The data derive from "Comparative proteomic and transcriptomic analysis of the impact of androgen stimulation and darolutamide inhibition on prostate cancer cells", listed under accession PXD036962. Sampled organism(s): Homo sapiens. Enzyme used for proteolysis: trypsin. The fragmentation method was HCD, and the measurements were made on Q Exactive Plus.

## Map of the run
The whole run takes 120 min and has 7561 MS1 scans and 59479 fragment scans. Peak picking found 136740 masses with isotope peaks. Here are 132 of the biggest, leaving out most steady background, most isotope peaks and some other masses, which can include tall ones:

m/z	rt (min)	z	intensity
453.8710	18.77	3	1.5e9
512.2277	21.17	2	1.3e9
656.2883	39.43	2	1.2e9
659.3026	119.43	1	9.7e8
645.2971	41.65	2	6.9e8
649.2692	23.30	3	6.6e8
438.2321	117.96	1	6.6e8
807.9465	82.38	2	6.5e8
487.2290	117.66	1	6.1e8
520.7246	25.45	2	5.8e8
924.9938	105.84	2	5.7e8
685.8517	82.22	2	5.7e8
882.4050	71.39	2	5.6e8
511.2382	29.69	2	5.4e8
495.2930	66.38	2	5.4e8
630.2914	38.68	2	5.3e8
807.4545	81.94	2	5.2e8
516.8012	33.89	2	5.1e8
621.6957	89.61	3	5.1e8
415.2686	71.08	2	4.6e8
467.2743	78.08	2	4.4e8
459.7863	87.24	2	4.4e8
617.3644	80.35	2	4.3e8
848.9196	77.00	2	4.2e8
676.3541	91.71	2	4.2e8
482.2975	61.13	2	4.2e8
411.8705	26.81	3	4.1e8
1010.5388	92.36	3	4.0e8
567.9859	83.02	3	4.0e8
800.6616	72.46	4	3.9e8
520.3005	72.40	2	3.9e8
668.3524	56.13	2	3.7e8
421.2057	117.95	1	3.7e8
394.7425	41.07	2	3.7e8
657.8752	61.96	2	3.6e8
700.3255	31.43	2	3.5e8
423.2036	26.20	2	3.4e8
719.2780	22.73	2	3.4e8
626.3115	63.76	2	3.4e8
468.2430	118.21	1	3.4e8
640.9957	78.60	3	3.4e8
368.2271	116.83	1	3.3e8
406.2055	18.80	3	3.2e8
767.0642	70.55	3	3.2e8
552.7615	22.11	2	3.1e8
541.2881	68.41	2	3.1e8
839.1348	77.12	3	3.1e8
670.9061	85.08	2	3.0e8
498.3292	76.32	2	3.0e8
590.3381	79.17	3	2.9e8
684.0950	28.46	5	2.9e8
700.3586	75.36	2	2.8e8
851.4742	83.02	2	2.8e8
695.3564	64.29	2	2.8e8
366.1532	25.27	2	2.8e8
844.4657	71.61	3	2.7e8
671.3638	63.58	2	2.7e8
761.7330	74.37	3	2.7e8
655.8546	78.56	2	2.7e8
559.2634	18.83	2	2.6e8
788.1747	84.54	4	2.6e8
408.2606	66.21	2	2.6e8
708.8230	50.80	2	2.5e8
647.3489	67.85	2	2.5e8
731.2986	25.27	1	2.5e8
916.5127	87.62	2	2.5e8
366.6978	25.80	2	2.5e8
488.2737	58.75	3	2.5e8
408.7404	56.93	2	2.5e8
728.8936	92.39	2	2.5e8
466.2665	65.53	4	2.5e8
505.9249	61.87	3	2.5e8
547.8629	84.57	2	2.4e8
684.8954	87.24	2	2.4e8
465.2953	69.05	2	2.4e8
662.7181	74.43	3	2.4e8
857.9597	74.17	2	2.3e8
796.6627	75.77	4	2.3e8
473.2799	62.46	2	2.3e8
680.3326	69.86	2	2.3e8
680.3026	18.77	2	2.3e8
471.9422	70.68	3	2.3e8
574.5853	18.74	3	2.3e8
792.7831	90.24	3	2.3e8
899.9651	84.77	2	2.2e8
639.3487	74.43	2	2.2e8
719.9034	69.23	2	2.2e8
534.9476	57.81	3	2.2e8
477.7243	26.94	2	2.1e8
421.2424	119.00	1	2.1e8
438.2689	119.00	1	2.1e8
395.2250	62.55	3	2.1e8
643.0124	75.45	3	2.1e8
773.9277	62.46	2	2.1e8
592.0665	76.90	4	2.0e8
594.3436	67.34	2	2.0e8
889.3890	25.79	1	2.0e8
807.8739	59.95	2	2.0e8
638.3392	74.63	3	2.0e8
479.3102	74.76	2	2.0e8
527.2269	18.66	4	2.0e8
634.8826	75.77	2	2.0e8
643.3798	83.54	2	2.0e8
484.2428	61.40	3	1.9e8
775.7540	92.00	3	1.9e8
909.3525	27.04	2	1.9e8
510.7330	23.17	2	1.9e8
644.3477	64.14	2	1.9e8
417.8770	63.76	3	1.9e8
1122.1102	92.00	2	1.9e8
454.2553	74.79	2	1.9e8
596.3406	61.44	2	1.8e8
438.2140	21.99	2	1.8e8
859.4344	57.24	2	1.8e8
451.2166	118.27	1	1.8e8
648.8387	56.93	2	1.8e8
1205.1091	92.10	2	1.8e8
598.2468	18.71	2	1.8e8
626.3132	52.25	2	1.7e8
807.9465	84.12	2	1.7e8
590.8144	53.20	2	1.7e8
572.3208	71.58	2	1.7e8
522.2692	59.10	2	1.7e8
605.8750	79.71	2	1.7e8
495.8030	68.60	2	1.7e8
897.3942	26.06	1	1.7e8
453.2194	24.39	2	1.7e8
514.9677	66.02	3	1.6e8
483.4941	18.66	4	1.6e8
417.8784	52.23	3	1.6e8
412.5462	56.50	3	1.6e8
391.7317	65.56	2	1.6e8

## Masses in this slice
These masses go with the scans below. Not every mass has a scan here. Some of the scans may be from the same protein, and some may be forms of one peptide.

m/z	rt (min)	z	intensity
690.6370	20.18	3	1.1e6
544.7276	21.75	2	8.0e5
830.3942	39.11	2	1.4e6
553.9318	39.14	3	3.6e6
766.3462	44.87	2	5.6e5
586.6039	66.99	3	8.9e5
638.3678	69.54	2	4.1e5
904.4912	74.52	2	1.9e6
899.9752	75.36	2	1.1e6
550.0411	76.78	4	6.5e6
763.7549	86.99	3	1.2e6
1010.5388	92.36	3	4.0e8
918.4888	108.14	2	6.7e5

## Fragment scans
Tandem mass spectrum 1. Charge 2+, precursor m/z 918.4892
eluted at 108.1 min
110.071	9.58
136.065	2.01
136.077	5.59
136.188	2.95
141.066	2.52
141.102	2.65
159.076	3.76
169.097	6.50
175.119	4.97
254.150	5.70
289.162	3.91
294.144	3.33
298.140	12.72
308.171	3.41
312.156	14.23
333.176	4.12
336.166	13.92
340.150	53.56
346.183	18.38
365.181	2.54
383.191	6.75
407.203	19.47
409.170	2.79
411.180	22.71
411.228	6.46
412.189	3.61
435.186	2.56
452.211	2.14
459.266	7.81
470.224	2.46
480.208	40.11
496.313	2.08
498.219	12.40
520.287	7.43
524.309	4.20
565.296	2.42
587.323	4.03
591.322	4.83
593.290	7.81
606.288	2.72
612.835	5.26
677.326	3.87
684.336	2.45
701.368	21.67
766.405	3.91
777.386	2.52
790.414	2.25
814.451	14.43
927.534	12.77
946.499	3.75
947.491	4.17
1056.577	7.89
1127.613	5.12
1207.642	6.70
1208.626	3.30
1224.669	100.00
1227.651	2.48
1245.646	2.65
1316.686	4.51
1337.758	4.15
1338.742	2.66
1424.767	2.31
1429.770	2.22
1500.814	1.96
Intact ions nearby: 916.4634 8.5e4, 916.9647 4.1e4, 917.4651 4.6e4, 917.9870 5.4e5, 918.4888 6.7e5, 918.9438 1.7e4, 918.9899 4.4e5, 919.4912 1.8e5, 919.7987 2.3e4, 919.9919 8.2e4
Suggested sequence: (+27.99)-VAHALAEGLGVIAC(+57.02)IGEK
Certainty: 85%
Alternative assignments: something unlisted, probability 15%
Source protein: Triosephosphate isomerase (TPI1, P60174)
Peak annotations:
- 110.071: immonium H
- 308.171: a3
- 333.176: y3
- 336.166: b3
- 407.203: b4
- 520.287: b5
- 591.322: b6
- 606.288: y5
- 677.326: y6
- 777.386: b8
- 790.414: y7
- 946.499: y9
- 947.491: b10
- 1245.646: y12
- 1316.686: y13
- 1429.770: y14
- 1500.814: y15

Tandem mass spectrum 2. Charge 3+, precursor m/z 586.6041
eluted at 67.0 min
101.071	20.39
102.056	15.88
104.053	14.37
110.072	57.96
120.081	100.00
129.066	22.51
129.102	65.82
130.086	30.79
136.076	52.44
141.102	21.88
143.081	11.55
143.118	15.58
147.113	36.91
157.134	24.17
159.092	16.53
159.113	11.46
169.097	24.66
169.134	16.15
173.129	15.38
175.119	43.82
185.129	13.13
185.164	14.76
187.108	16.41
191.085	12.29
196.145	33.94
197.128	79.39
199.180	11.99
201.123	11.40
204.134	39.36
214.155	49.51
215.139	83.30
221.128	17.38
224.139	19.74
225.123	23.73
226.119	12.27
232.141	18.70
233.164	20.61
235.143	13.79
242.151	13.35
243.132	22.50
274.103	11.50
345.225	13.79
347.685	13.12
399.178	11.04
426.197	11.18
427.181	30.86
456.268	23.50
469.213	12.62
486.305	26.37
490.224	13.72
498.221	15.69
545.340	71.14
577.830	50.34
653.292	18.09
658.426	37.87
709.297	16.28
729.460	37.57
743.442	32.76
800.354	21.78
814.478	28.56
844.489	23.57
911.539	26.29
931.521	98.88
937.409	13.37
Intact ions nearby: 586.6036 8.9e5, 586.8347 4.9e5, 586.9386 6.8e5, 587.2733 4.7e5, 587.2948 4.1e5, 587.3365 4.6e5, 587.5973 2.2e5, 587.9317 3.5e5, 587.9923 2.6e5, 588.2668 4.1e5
Suggested sequence: EIVSMFNHFYGNDGK
Certainty: 99%
Source protein: GPI ethanolamine phosphate transferase 1 (PIGN, O95427)
Peak annotations:
- 102.056: a1
- 104.053: immonium M
- 110.072: immonium H
- 120.081: immonium F
- 129.102: y1-H2O
- 130.086: y1-NH3
- 136.076: immonium Y
- 147.113: y1
- 187.108: y2-NH3
- 204.134: y2
- 215.139: a2
- 225.123: b2-H2O
- 243.132: b2
- 399.178: internal FNH
- 469.213: y8 2+
- 490.224: y5
- 653.292: y6
- 800.354: y7
- 937.409: y8

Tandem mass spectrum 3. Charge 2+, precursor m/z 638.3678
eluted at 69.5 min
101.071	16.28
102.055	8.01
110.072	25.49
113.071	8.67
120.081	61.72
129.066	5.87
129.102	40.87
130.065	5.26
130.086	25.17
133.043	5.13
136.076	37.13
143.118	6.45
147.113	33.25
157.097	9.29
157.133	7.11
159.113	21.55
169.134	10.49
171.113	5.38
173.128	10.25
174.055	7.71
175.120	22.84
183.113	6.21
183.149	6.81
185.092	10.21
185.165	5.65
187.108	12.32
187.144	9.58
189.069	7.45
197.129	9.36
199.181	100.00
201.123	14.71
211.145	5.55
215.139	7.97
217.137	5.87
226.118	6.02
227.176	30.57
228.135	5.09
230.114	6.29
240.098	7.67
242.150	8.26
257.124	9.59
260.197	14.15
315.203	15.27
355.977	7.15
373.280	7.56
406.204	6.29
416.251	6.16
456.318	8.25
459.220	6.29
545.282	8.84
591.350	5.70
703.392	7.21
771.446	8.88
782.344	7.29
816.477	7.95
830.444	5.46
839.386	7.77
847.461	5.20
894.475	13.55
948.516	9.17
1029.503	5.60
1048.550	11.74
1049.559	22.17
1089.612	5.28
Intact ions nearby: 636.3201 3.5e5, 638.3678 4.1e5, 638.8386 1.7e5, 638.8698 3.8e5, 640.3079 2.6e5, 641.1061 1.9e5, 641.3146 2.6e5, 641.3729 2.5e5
Suggested sequence: LITTQQW(+31.99)LIK
Certainty: 90%
Source protein: ATP synthase F(0) complex subunit a (MT-ATP6, P00846)
Peak annotations:
- 101.071: immonium Q
- 129.102: y1-H2O
- 130.086: y1-NH3
- 147.113: y1
- 199.181: a2
- 227.176: b2
- 260.197: y2
- 373.280: y3
- 459.220: internal TTQQ
- 591.350: y4
- 830.444: y6-NH3
- 847.461: y6
- 948.516: y7
- 1049.559: y8

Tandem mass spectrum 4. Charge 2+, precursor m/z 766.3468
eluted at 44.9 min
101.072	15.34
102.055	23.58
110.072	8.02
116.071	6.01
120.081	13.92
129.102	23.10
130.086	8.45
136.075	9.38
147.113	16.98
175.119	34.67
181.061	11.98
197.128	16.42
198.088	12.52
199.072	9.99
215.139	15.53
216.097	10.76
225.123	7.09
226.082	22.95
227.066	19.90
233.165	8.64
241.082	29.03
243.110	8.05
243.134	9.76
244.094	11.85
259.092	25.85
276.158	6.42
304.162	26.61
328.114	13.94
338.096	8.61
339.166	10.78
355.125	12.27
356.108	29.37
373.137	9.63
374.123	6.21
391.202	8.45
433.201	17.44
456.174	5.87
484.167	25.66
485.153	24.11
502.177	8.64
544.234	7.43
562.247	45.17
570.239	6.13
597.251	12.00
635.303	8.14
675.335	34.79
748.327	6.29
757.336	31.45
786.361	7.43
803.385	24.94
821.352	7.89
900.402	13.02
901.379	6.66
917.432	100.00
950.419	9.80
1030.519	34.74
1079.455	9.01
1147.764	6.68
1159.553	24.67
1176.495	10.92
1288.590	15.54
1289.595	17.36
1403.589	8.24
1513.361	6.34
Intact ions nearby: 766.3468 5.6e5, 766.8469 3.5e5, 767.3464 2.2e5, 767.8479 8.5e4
Suggested sequence: QDEEINQIEEER
Certainty: 99%
Source protein: SH2 domain-containing protein 4A (SH2D4A, Q9H788)
Peak annotations:
- 101.072: a1
- 102.055: immonium E
- 175.119: y1
- 215.139: internal EI-CO
- 216.097: a2
- 225.123: internal EI-H2O
- 226.082: b2-H2O
- 227.066: b2-NH3
- 241.082: internal EE-H2O
- 243.110: internal NQ
- 243.134: internal EI
- 244.094: b2
- 259.092: internal EE
- 304.162: y2
- 355.125: b3-H2O
- 356.108: b3-NH3
- 373.137: b3
- 433.201: y3
- 484.167: b4-H2O
- 485.153: b4-NH3
- 502.177: b4
- 544.234: y4-H2O
- 562.247: y4
- 597.251: b5-H2O
- 675.335: y5
- 757.336: precursor-H2O 2+
- 786.361: y6-NH3
- 803.385: y6
- 900.402: y7-NH3
- 917.432: y7
- 1030.519: y8
- 1159.553: y9
- 1288.590: y10
- 1289.595: y10 13C

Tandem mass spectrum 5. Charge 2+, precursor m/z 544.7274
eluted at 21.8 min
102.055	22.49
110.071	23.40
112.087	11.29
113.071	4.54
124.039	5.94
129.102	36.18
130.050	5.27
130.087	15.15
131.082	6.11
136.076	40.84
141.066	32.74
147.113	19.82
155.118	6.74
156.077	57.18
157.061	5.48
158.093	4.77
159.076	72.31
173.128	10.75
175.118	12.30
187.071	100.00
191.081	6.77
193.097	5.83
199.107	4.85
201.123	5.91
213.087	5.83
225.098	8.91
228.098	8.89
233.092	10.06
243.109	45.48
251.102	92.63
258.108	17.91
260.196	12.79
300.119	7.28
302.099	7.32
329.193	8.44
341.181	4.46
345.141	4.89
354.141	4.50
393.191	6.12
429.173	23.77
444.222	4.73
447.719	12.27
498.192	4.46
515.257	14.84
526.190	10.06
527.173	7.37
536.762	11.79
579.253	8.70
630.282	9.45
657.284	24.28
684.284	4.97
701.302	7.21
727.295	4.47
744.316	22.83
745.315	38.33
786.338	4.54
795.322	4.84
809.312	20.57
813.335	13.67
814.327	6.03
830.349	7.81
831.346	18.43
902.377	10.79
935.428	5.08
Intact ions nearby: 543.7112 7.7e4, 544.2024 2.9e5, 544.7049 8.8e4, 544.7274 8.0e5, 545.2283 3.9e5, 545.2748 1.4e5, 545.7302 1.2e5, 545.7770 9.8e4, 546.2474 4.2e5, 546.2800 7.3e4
Suggested sequence: GEASSLN(+0.98)GESH
Certainty: 98%
Source protein: YY1-associated factor 2 (YAF2, Q8IY57)
Peak annotations:
- 102.055: immonium E
- 110.071: immonium H
- 156.077: y1
- 159.076: a2
- 173.128: internal SL-CO
- 187.071: b2
- 201.123: internal SL
- 225.098: y2-H2O
- 243.109: y2
- 258.108: b3
- 302.099: internal N(+0.98)GE
- 345.141: b4
- 354.141: y3-H2O
- 429.173: y4
- 526.190: y5-H2O
- 527.173: y5-NH3
- 657.284: y6
- 727.295: y7-NH3
- 744.316: y7
- 813.335: y8-H2O
- 814.327: y8-NH3
- 831.346: y8
- 902.377: y9

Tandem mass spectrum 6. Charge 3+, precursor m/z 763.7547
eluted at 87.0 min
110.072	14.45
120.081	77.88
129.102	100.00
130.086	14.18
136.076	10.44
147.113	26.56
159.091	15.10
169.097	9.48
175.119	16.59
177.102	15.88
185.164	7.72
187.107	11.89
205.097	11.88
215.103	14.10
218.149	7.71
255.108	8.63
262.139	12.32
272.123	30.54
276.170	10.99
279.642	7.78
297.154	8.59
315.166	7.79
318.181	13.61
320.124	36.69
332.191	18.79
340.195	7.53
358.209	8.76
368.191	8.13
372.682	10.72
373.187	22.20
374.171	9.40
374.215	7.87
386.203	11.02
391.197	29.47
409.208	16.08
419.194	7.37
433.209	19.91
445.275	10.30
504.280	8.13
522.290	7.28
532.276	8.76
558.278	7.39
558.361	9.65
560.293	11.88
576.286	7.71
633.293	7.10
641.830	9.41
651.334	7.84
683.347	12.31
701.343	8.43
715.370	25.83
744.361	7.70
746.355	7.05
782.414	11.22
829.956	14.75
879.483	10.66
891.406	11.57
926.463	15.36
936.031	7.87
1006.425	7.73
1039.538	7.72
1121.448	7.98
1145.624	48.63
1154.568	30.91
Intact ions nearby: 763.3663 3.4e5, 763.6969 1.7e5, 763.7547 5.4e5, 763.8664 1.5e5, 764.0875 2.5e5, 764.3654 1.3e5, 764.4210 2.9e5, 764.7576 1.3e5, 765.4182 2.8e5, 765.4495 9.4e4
Suggested sequence: VDGFLVGGASLKPEFVDIINAK
Certainty: 99%
Source protein: Triosephosphate isomerase (TPI1, P60174)
Peak annotations:
- 120.081: immonium F
- 129.102: y1-H2O
- 130.086: y1-NH3
- 147.113: y1
- 187.107: a2
- 215.103: b2
- 218.149: y2
- 272.123: b3
- 315.166: y3-NH3
- 318.181: internal GFL
- 320.124: internal DGF
- 332.191: y3
- 374.171: internal PEF
- 391.197: a4
- 419.194: b4
- 433.209: internal DGFL
- 445.275: y4
- 504.280: a5
- 532.276: b5
- 558.361: y5
- 829.956: y16 2+
- 879.483: y17 2+
- 936.031: y18 2+
- 1145.624: y10

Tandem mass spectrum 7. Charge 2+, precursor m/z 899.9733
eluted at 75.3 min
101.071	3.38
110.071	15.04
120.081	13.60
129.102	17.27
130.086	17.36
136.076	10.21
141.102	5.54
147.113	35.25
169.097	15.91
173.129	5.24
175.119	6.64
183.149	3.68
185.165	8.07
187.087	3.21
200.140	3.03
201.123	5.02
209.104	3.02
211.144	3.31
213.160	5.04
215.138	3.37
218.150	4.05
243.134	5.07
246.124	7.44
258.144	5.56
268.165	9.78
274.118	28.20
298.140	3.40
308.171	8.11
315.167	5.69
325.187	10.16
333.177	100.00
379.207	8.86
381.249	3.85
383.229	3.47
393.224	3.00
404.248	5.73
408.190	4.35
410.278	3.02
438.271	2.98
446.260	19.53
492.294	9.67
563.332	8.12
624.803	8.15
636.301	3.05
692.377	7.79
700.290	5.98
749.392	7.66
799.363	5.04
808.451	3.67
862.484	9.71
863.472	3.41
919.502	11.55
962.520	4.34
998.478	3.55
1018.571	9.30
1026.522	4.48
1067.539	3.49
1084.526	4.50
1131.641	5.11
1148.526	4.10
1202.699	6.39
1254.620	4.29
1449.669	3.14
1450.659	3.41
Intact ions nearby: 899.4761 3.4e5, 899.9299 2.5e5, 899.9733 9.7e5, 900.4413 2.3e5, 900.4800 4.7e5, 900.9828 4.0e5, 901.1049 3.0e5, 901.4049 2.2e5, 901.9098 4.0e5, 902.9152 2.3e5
Suggested sequence: VAHALAEGLGVIAC(+47.98)IGEK
Certainty: 90%
Source protein: Triosephosphate isomerase (TPI1, P60174)
Peak annotations:
- 110.071: immonium H
- 129.102: y1-H2O
- 130.086: y1-NH3
- 147.113: y1
- 185.165: internal VI-CO
- 209.104: internal AH
- 213.160: internal VI
- 258.144: y2-H2O
- 308.171: b3
- 315.167: y3-H2O
- 333.177: y3
- 379.207: b4
- 393.224: internal AHAL
- 446.260: y4
- 492.294: b5
- 563.332: b6
- 692.377: b7
- 749.392: b8
- 862.484: b9
- 919.502: b10
- 1018.571: b11
- 1131.641: b12
- 1202.699: b13

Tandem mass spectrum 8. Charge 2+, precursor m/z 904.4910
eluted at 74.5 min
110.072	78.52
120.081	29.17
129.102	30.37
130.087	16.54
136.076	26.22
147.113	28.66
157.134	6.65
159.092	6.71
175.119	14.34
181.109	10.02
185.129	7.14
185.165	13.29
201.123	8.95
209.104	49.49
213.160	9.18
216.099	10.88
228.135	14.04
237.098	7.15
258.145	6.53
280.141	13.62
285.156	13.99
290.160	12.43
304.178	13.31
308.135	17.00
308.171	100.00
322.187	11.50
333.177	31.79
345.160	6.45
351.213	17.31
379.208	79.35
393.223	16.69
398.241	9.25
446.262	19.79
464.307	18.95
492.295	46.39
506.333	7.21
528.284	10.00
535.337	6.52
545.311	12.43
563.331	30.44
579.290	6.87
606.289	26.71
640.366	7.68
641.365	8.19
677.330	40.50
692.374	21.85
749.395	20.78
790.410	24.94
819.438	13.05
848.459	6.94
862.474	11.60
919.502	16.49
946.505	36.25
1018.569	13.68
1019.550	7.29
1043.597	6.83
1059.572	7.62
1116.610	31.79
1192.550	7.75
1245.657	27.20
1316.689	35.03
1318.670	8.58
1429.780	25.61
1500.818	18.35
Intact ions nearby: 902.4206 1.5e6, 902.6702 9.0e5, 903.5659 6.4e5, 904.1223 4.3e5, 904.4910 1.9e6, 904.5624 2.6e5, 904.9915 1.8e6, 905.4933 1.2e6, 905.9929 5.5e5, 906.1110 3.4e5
Relative to scan 7, the neutral mass is about 9.04 Da heavier. Recurring here: that scan's b7, b8, b9, b10, b11, y1, y3 and y4.
Suggested sequence: VAHALAEGLGVIAC(+57.02)IGEK
Certainty: 99%
Source protein: Triosephosphate isomerase (TPI1, P60174)
Peak annotations:
- 110.072: immonium H
- 129.102: y1-H2O
- 130.087: y1-NH3
- 147.113: y1
- 157.134: internal AL-CO
- 181.109: internal AH-CO
- 185.129: internal AL
- 185.165: internal VI-CO
- 209.104: internal AH
- 213.160: internal VI
- 228.135: internal GLG
- 258.145: y2-H2O
- 280.141: internal AHA
- 290.160: b3-H2O
- 308.171: b3
- 322.187: internal HAL
- 333.177: y3
- 345.160: internal IAC(+57.02)
- 351.213: a4
- 379.208: b4
- 393.223: internal AHAL
- 446.262: y4
- 492.295: b5
- 535.337: a6
- 563.331: b6
- 606.289: y5
- 677.330: y6
- 692.374: b7
- 749.395: b8
- 790.410: y7
- 819.438: y16 2+
- 862.474: b9
- 919.502: b10
- 946.505: y9
- 1018.569: b11
- 1116.610: y11
- 1245.657: y12
- 1316.689: y13
- 1429.780: y14
- 1500.818: y15

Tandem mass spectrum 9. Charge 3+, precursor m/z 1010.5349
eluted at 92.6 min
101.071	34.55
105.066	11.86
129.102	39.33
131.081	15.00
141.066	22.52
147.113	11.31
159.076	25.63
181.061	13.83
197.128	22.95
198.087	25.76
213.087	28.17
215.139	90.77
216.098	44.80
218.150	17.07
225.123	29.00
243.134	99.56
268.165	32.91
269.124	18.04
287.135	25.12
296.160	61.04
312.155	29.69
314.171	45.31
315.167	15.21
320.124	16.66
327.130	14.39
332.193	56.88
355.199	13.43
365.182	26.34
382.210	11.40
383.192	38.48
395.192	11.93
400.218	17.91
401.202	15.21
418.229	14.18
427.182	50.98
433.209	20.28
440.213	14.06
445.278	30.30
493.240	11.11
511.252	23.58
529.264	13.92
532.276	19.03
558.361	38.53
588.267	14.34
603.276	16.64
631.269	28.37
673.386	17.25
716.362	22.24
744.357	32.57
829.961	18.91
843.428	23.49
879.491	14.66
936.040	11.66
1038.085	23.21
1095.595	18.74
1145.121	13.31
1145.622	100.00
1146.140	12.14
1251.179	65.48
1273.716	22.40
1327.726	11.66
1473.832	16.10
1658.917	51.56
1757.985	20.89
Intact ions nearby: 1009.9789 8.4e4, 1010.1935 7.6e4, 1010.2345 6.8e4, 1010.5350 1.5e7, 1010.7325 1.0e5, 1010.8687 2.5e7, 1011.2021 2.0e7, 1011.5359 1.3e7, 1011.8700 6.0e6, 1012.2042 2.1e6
Against scan 6, this peptide measures about 740.34 Da heavier. Shared peaks include that scan's y2, y3, y4, y5, y10, y16 2+, y17 2+ and y18 2+.
Suggested sequence: ELASQPDVDGFLVGGASLKPEFVDIINAK
Certainty: 99%
Source protein: Triosephosphate isomerase (TPI1, P60174)
Peak annotations:
- 101.071: immonium Q
- 129.102: y1-H2O
- 131.081: internal AS-CO
- 141.066: internal AS-H2O
- 147.113: y1
- 159.076: internal AS
- 198.087: internal SQ-H2O
- 213.087: internal PD
- 215.139: a2
- 216.098: internal SQ
- 218.150: y2
- 225.123: b2-H2O
- 243.134: b2
- 269.124: internal ASQ-H2O
- 287.135: internal ASQ
- 296.160: b3-H2O
- 312.155: internal PDV
- 314.171: b3
- 315.167: y3-NH3
- 320.124: internal DGF
- 332.193: y3
- 355.199: internal KPE
- 383.192: b4-H2O
- 400.218: internal LASQ
- 401.202: b4
- 427.182: internal PDVD
- 433.209: internal DGFL
- 440.213: internal QPDV
- 445.278: y4
- 511.252: b5-H2O
- 529.264: b5
- 558.361: y5
- 588.267: internal PEFVD
- 631.269: internal PDVDGF
- 673.386: y6
- 829.961: y16 2+
- 879.491: y17 2+
- 936.040: y18 2+
- 1038.085: y20 2+
- 1095.595: y21 2+
- 1145.121: y22 2+
- 1145.622: y10
- 1251.179: y24 2+
- 1273.716: y11
- 1473.832: y13
- 1658.917: y16
- 1757.985: y17

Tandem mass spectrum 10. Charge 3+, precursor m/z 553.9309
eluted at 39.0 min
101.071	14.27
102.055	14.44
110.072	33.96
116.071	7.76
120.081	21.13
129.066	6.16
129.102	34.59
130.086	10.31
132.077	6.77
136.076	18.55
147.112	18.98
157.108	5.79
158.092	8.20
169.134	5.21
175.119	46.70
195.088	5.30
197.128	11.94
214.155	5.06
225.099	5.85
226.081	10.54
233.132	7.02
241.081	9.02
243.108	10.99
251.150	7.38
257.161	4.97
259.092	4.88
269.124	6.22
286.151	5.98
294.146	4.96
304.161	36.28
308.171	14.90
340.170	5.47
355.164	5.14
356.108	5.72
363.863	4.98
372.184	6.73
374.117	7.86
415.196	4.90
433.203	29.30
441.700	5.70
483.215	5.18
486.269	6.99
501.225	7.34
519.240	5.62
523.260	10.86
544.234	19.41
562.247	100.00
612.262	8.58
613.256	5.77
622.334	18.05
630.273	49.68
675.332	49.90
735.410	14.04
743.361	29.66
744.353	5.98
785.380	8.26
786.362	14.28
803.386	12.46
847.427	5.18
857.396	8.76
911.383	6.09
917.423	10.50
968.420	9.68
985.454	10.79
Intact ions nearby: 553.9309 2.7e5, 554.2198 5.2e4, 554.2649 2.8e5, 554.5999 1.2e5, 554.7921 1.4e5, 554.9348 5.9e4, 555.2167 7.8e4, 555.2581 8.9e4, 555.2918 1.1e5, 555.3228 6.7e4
Compared with scan 4, the neutral mass is about 128.09 Da heavier. The peaks in common include that scan's y1, y2, y3, y4, y5, y6 and y7. Shifted by that mass: scan 4's b2 to 372.184 (b3 here), b3 to 501.225 (b4 here), b4 to 630.273 (b5 here).
Suggested sequence: KQDEEINQIEEER
Certainty: 99%
Source protein: SH2 domain-containing protein 4A (SH2D4A, Q9H788)
Peak annotations:
- 101.071: immonium Q
- 102.055: immonium E
- 120.081: b2-H2O 2+
- 157.108: y1-H2O
- 158.092: y1-NH3
- 175.119: y1
- 241.081: internal EE-H2O
- 243.108: internal NQ
- 257.161: b2
- 259.092: internal EE
- 286.151: y2-H2O
- 304.161: y2
- 355.164: b3-NH3
- 356.108: internal DEE-H2O
- 372.184: b3
- 374.117: internal DEE
- 415.196: y3-H2O
- 433.203: y3
- 483.215: b4-H2O
- 501.225: b4
- 544.234: y4-H2O
- 562.247: y4
- 612.262: b5-H2O
- 613.256: b5-NH3
- 630.273: b5
- 675.332: y5
- 743.361: b6
- 785.380: y6-H2O
- 786.362: y6-NH3
- 803.386: y6
- 857.396: b7
- 917.423: y7
- 968.420: b8-NH3
- 985.454: b8

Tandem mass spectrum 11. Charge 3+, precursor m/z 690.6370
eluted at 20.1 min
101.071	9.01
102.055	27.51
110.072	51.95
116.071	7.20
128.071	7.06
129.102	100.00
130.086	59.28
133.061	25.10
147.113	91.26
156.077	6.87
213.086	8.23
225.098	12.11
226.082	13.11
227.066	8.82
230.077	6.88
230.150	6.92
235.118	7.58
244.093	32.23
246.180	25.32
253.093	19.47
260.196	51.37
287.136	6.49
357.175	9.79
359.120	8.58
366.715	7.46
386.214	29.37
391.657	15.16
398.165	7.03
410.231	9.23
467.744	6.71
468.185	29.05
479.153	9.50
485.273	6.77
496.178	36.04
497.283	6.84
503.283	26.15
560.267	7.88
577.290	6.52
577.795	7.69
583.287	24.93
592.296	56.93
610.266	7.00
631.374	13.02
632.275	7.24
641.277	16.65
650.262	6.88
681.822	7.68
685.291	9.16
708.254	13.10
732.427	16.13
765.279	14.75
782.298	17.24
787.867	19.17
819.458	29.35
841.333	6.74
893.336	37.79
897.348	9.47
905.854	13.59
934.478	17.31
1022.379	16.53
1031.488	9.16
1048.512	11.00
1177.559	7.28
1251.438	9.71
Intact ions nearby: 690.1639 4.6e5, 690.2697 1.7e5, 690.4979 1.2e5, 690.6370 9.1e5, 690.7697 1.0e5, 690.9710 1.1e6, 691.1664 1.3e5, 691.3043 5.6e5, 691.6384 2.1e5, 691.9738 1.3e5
Suggested sequence: DQDHPDGQENDSTKNEIK
Certainty: 99%
Source protein: ADP-ribose glycohydrolase MACROD2 (MACROD2, A1Z1Q3)
Peak annotations:
- 101.071: immonium Q
- 102.055: immonium E
- 110.072: immonium H
- 129.102: y1-H2O
- 130.086: y1-NH3
- 147.113: y1
- 213.086: internal PD
- 225.098: internal DH-CO
- 226.082: b2-H2O
- 227.066: b2-NH3
- 230.077: internal ND
- 230.150: internal TK
- 235.118: internal HP
- 244.093: b2
- 253.093: internal DH
- 260.196: y2
- 357.175: internal NEI
- 359.120: b3
- 366.715: y6 2+
- 398.165: internal PDGQ
- 410.231: y7 2+
- 467.744: y8 2+
- 468.185: a4
- 479.153: b4-NH3
- 485.273: y4-H2O
- 496.178: b4
- 503.283: y4
- 631.374: y5
- 681.822: y12 2+
- 708.254: b6
- 732.427: y6
- 765.279: b7
- 787.867: y14 2+
- 819.458: y7
- 841.333: b15 2+
- 893.336: b8
- 897.348: b16-NH3 2+
- 905.854: b16 2+
- 934.478: y8
- 1022.379: b9
- 1031.488: y9-NH3
- 1048.512: y9
- 1177.559: y10
- 1251.438: b11

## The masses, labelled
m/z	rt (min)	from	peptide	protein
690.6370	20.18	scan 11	DQDHPDGQENDSTKNEIK	MACROD2
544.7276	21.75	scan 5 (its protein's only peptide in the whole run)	GEASSLN(+0.98)GESH	YAF2 (rests on one peptide)
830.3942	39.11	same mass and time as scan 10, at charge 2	KQDEEINQIEEER	SH2D4A
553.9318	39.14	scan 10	KQDEEINQIEEER	SH2D4A
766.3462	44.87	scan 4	QDEEINQIEEER	SH2D4A
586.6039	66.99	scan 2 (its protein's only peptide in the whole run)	EIVSMFNHFYGNDGK	PIGN (rests on one peptide)
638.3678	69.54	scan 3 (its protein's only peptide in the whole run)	LITTQQW(+31.99)LIK	MT-ATP6 (rests on one peptide)
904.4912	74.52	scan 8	VAHALAEGLGVIAC(+57.02)IGEK	TPI1
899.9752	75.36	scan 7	VAHALAEGLGVIAC(+47.98)IGEK	TPI1
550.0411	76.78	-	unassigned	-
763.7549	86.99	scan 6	VDGFLVGGASLKPEFVDIINAK	TPI1
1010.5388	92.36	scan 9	ELASQPDVDGFLVGGASLKPEFVDIINAK	TPI1
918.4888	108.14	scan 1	(+27.99)-VAHALAEGLGVIAC(+57.02)IGEK	TPI1

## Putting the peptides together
- Scans 1, 6, 7, 8 and 9: 3 peptides of Triosephosphate isomerase (TPI1, P60174). These scans cover residues 114-131 and 220-248 of its 249 residues.
- Scans 4 and 10: 2 peptides of SH2 domain-containing protein 4A (SH2D4A, Q9H788). These scans cover residues 206-218 of its 454 residues.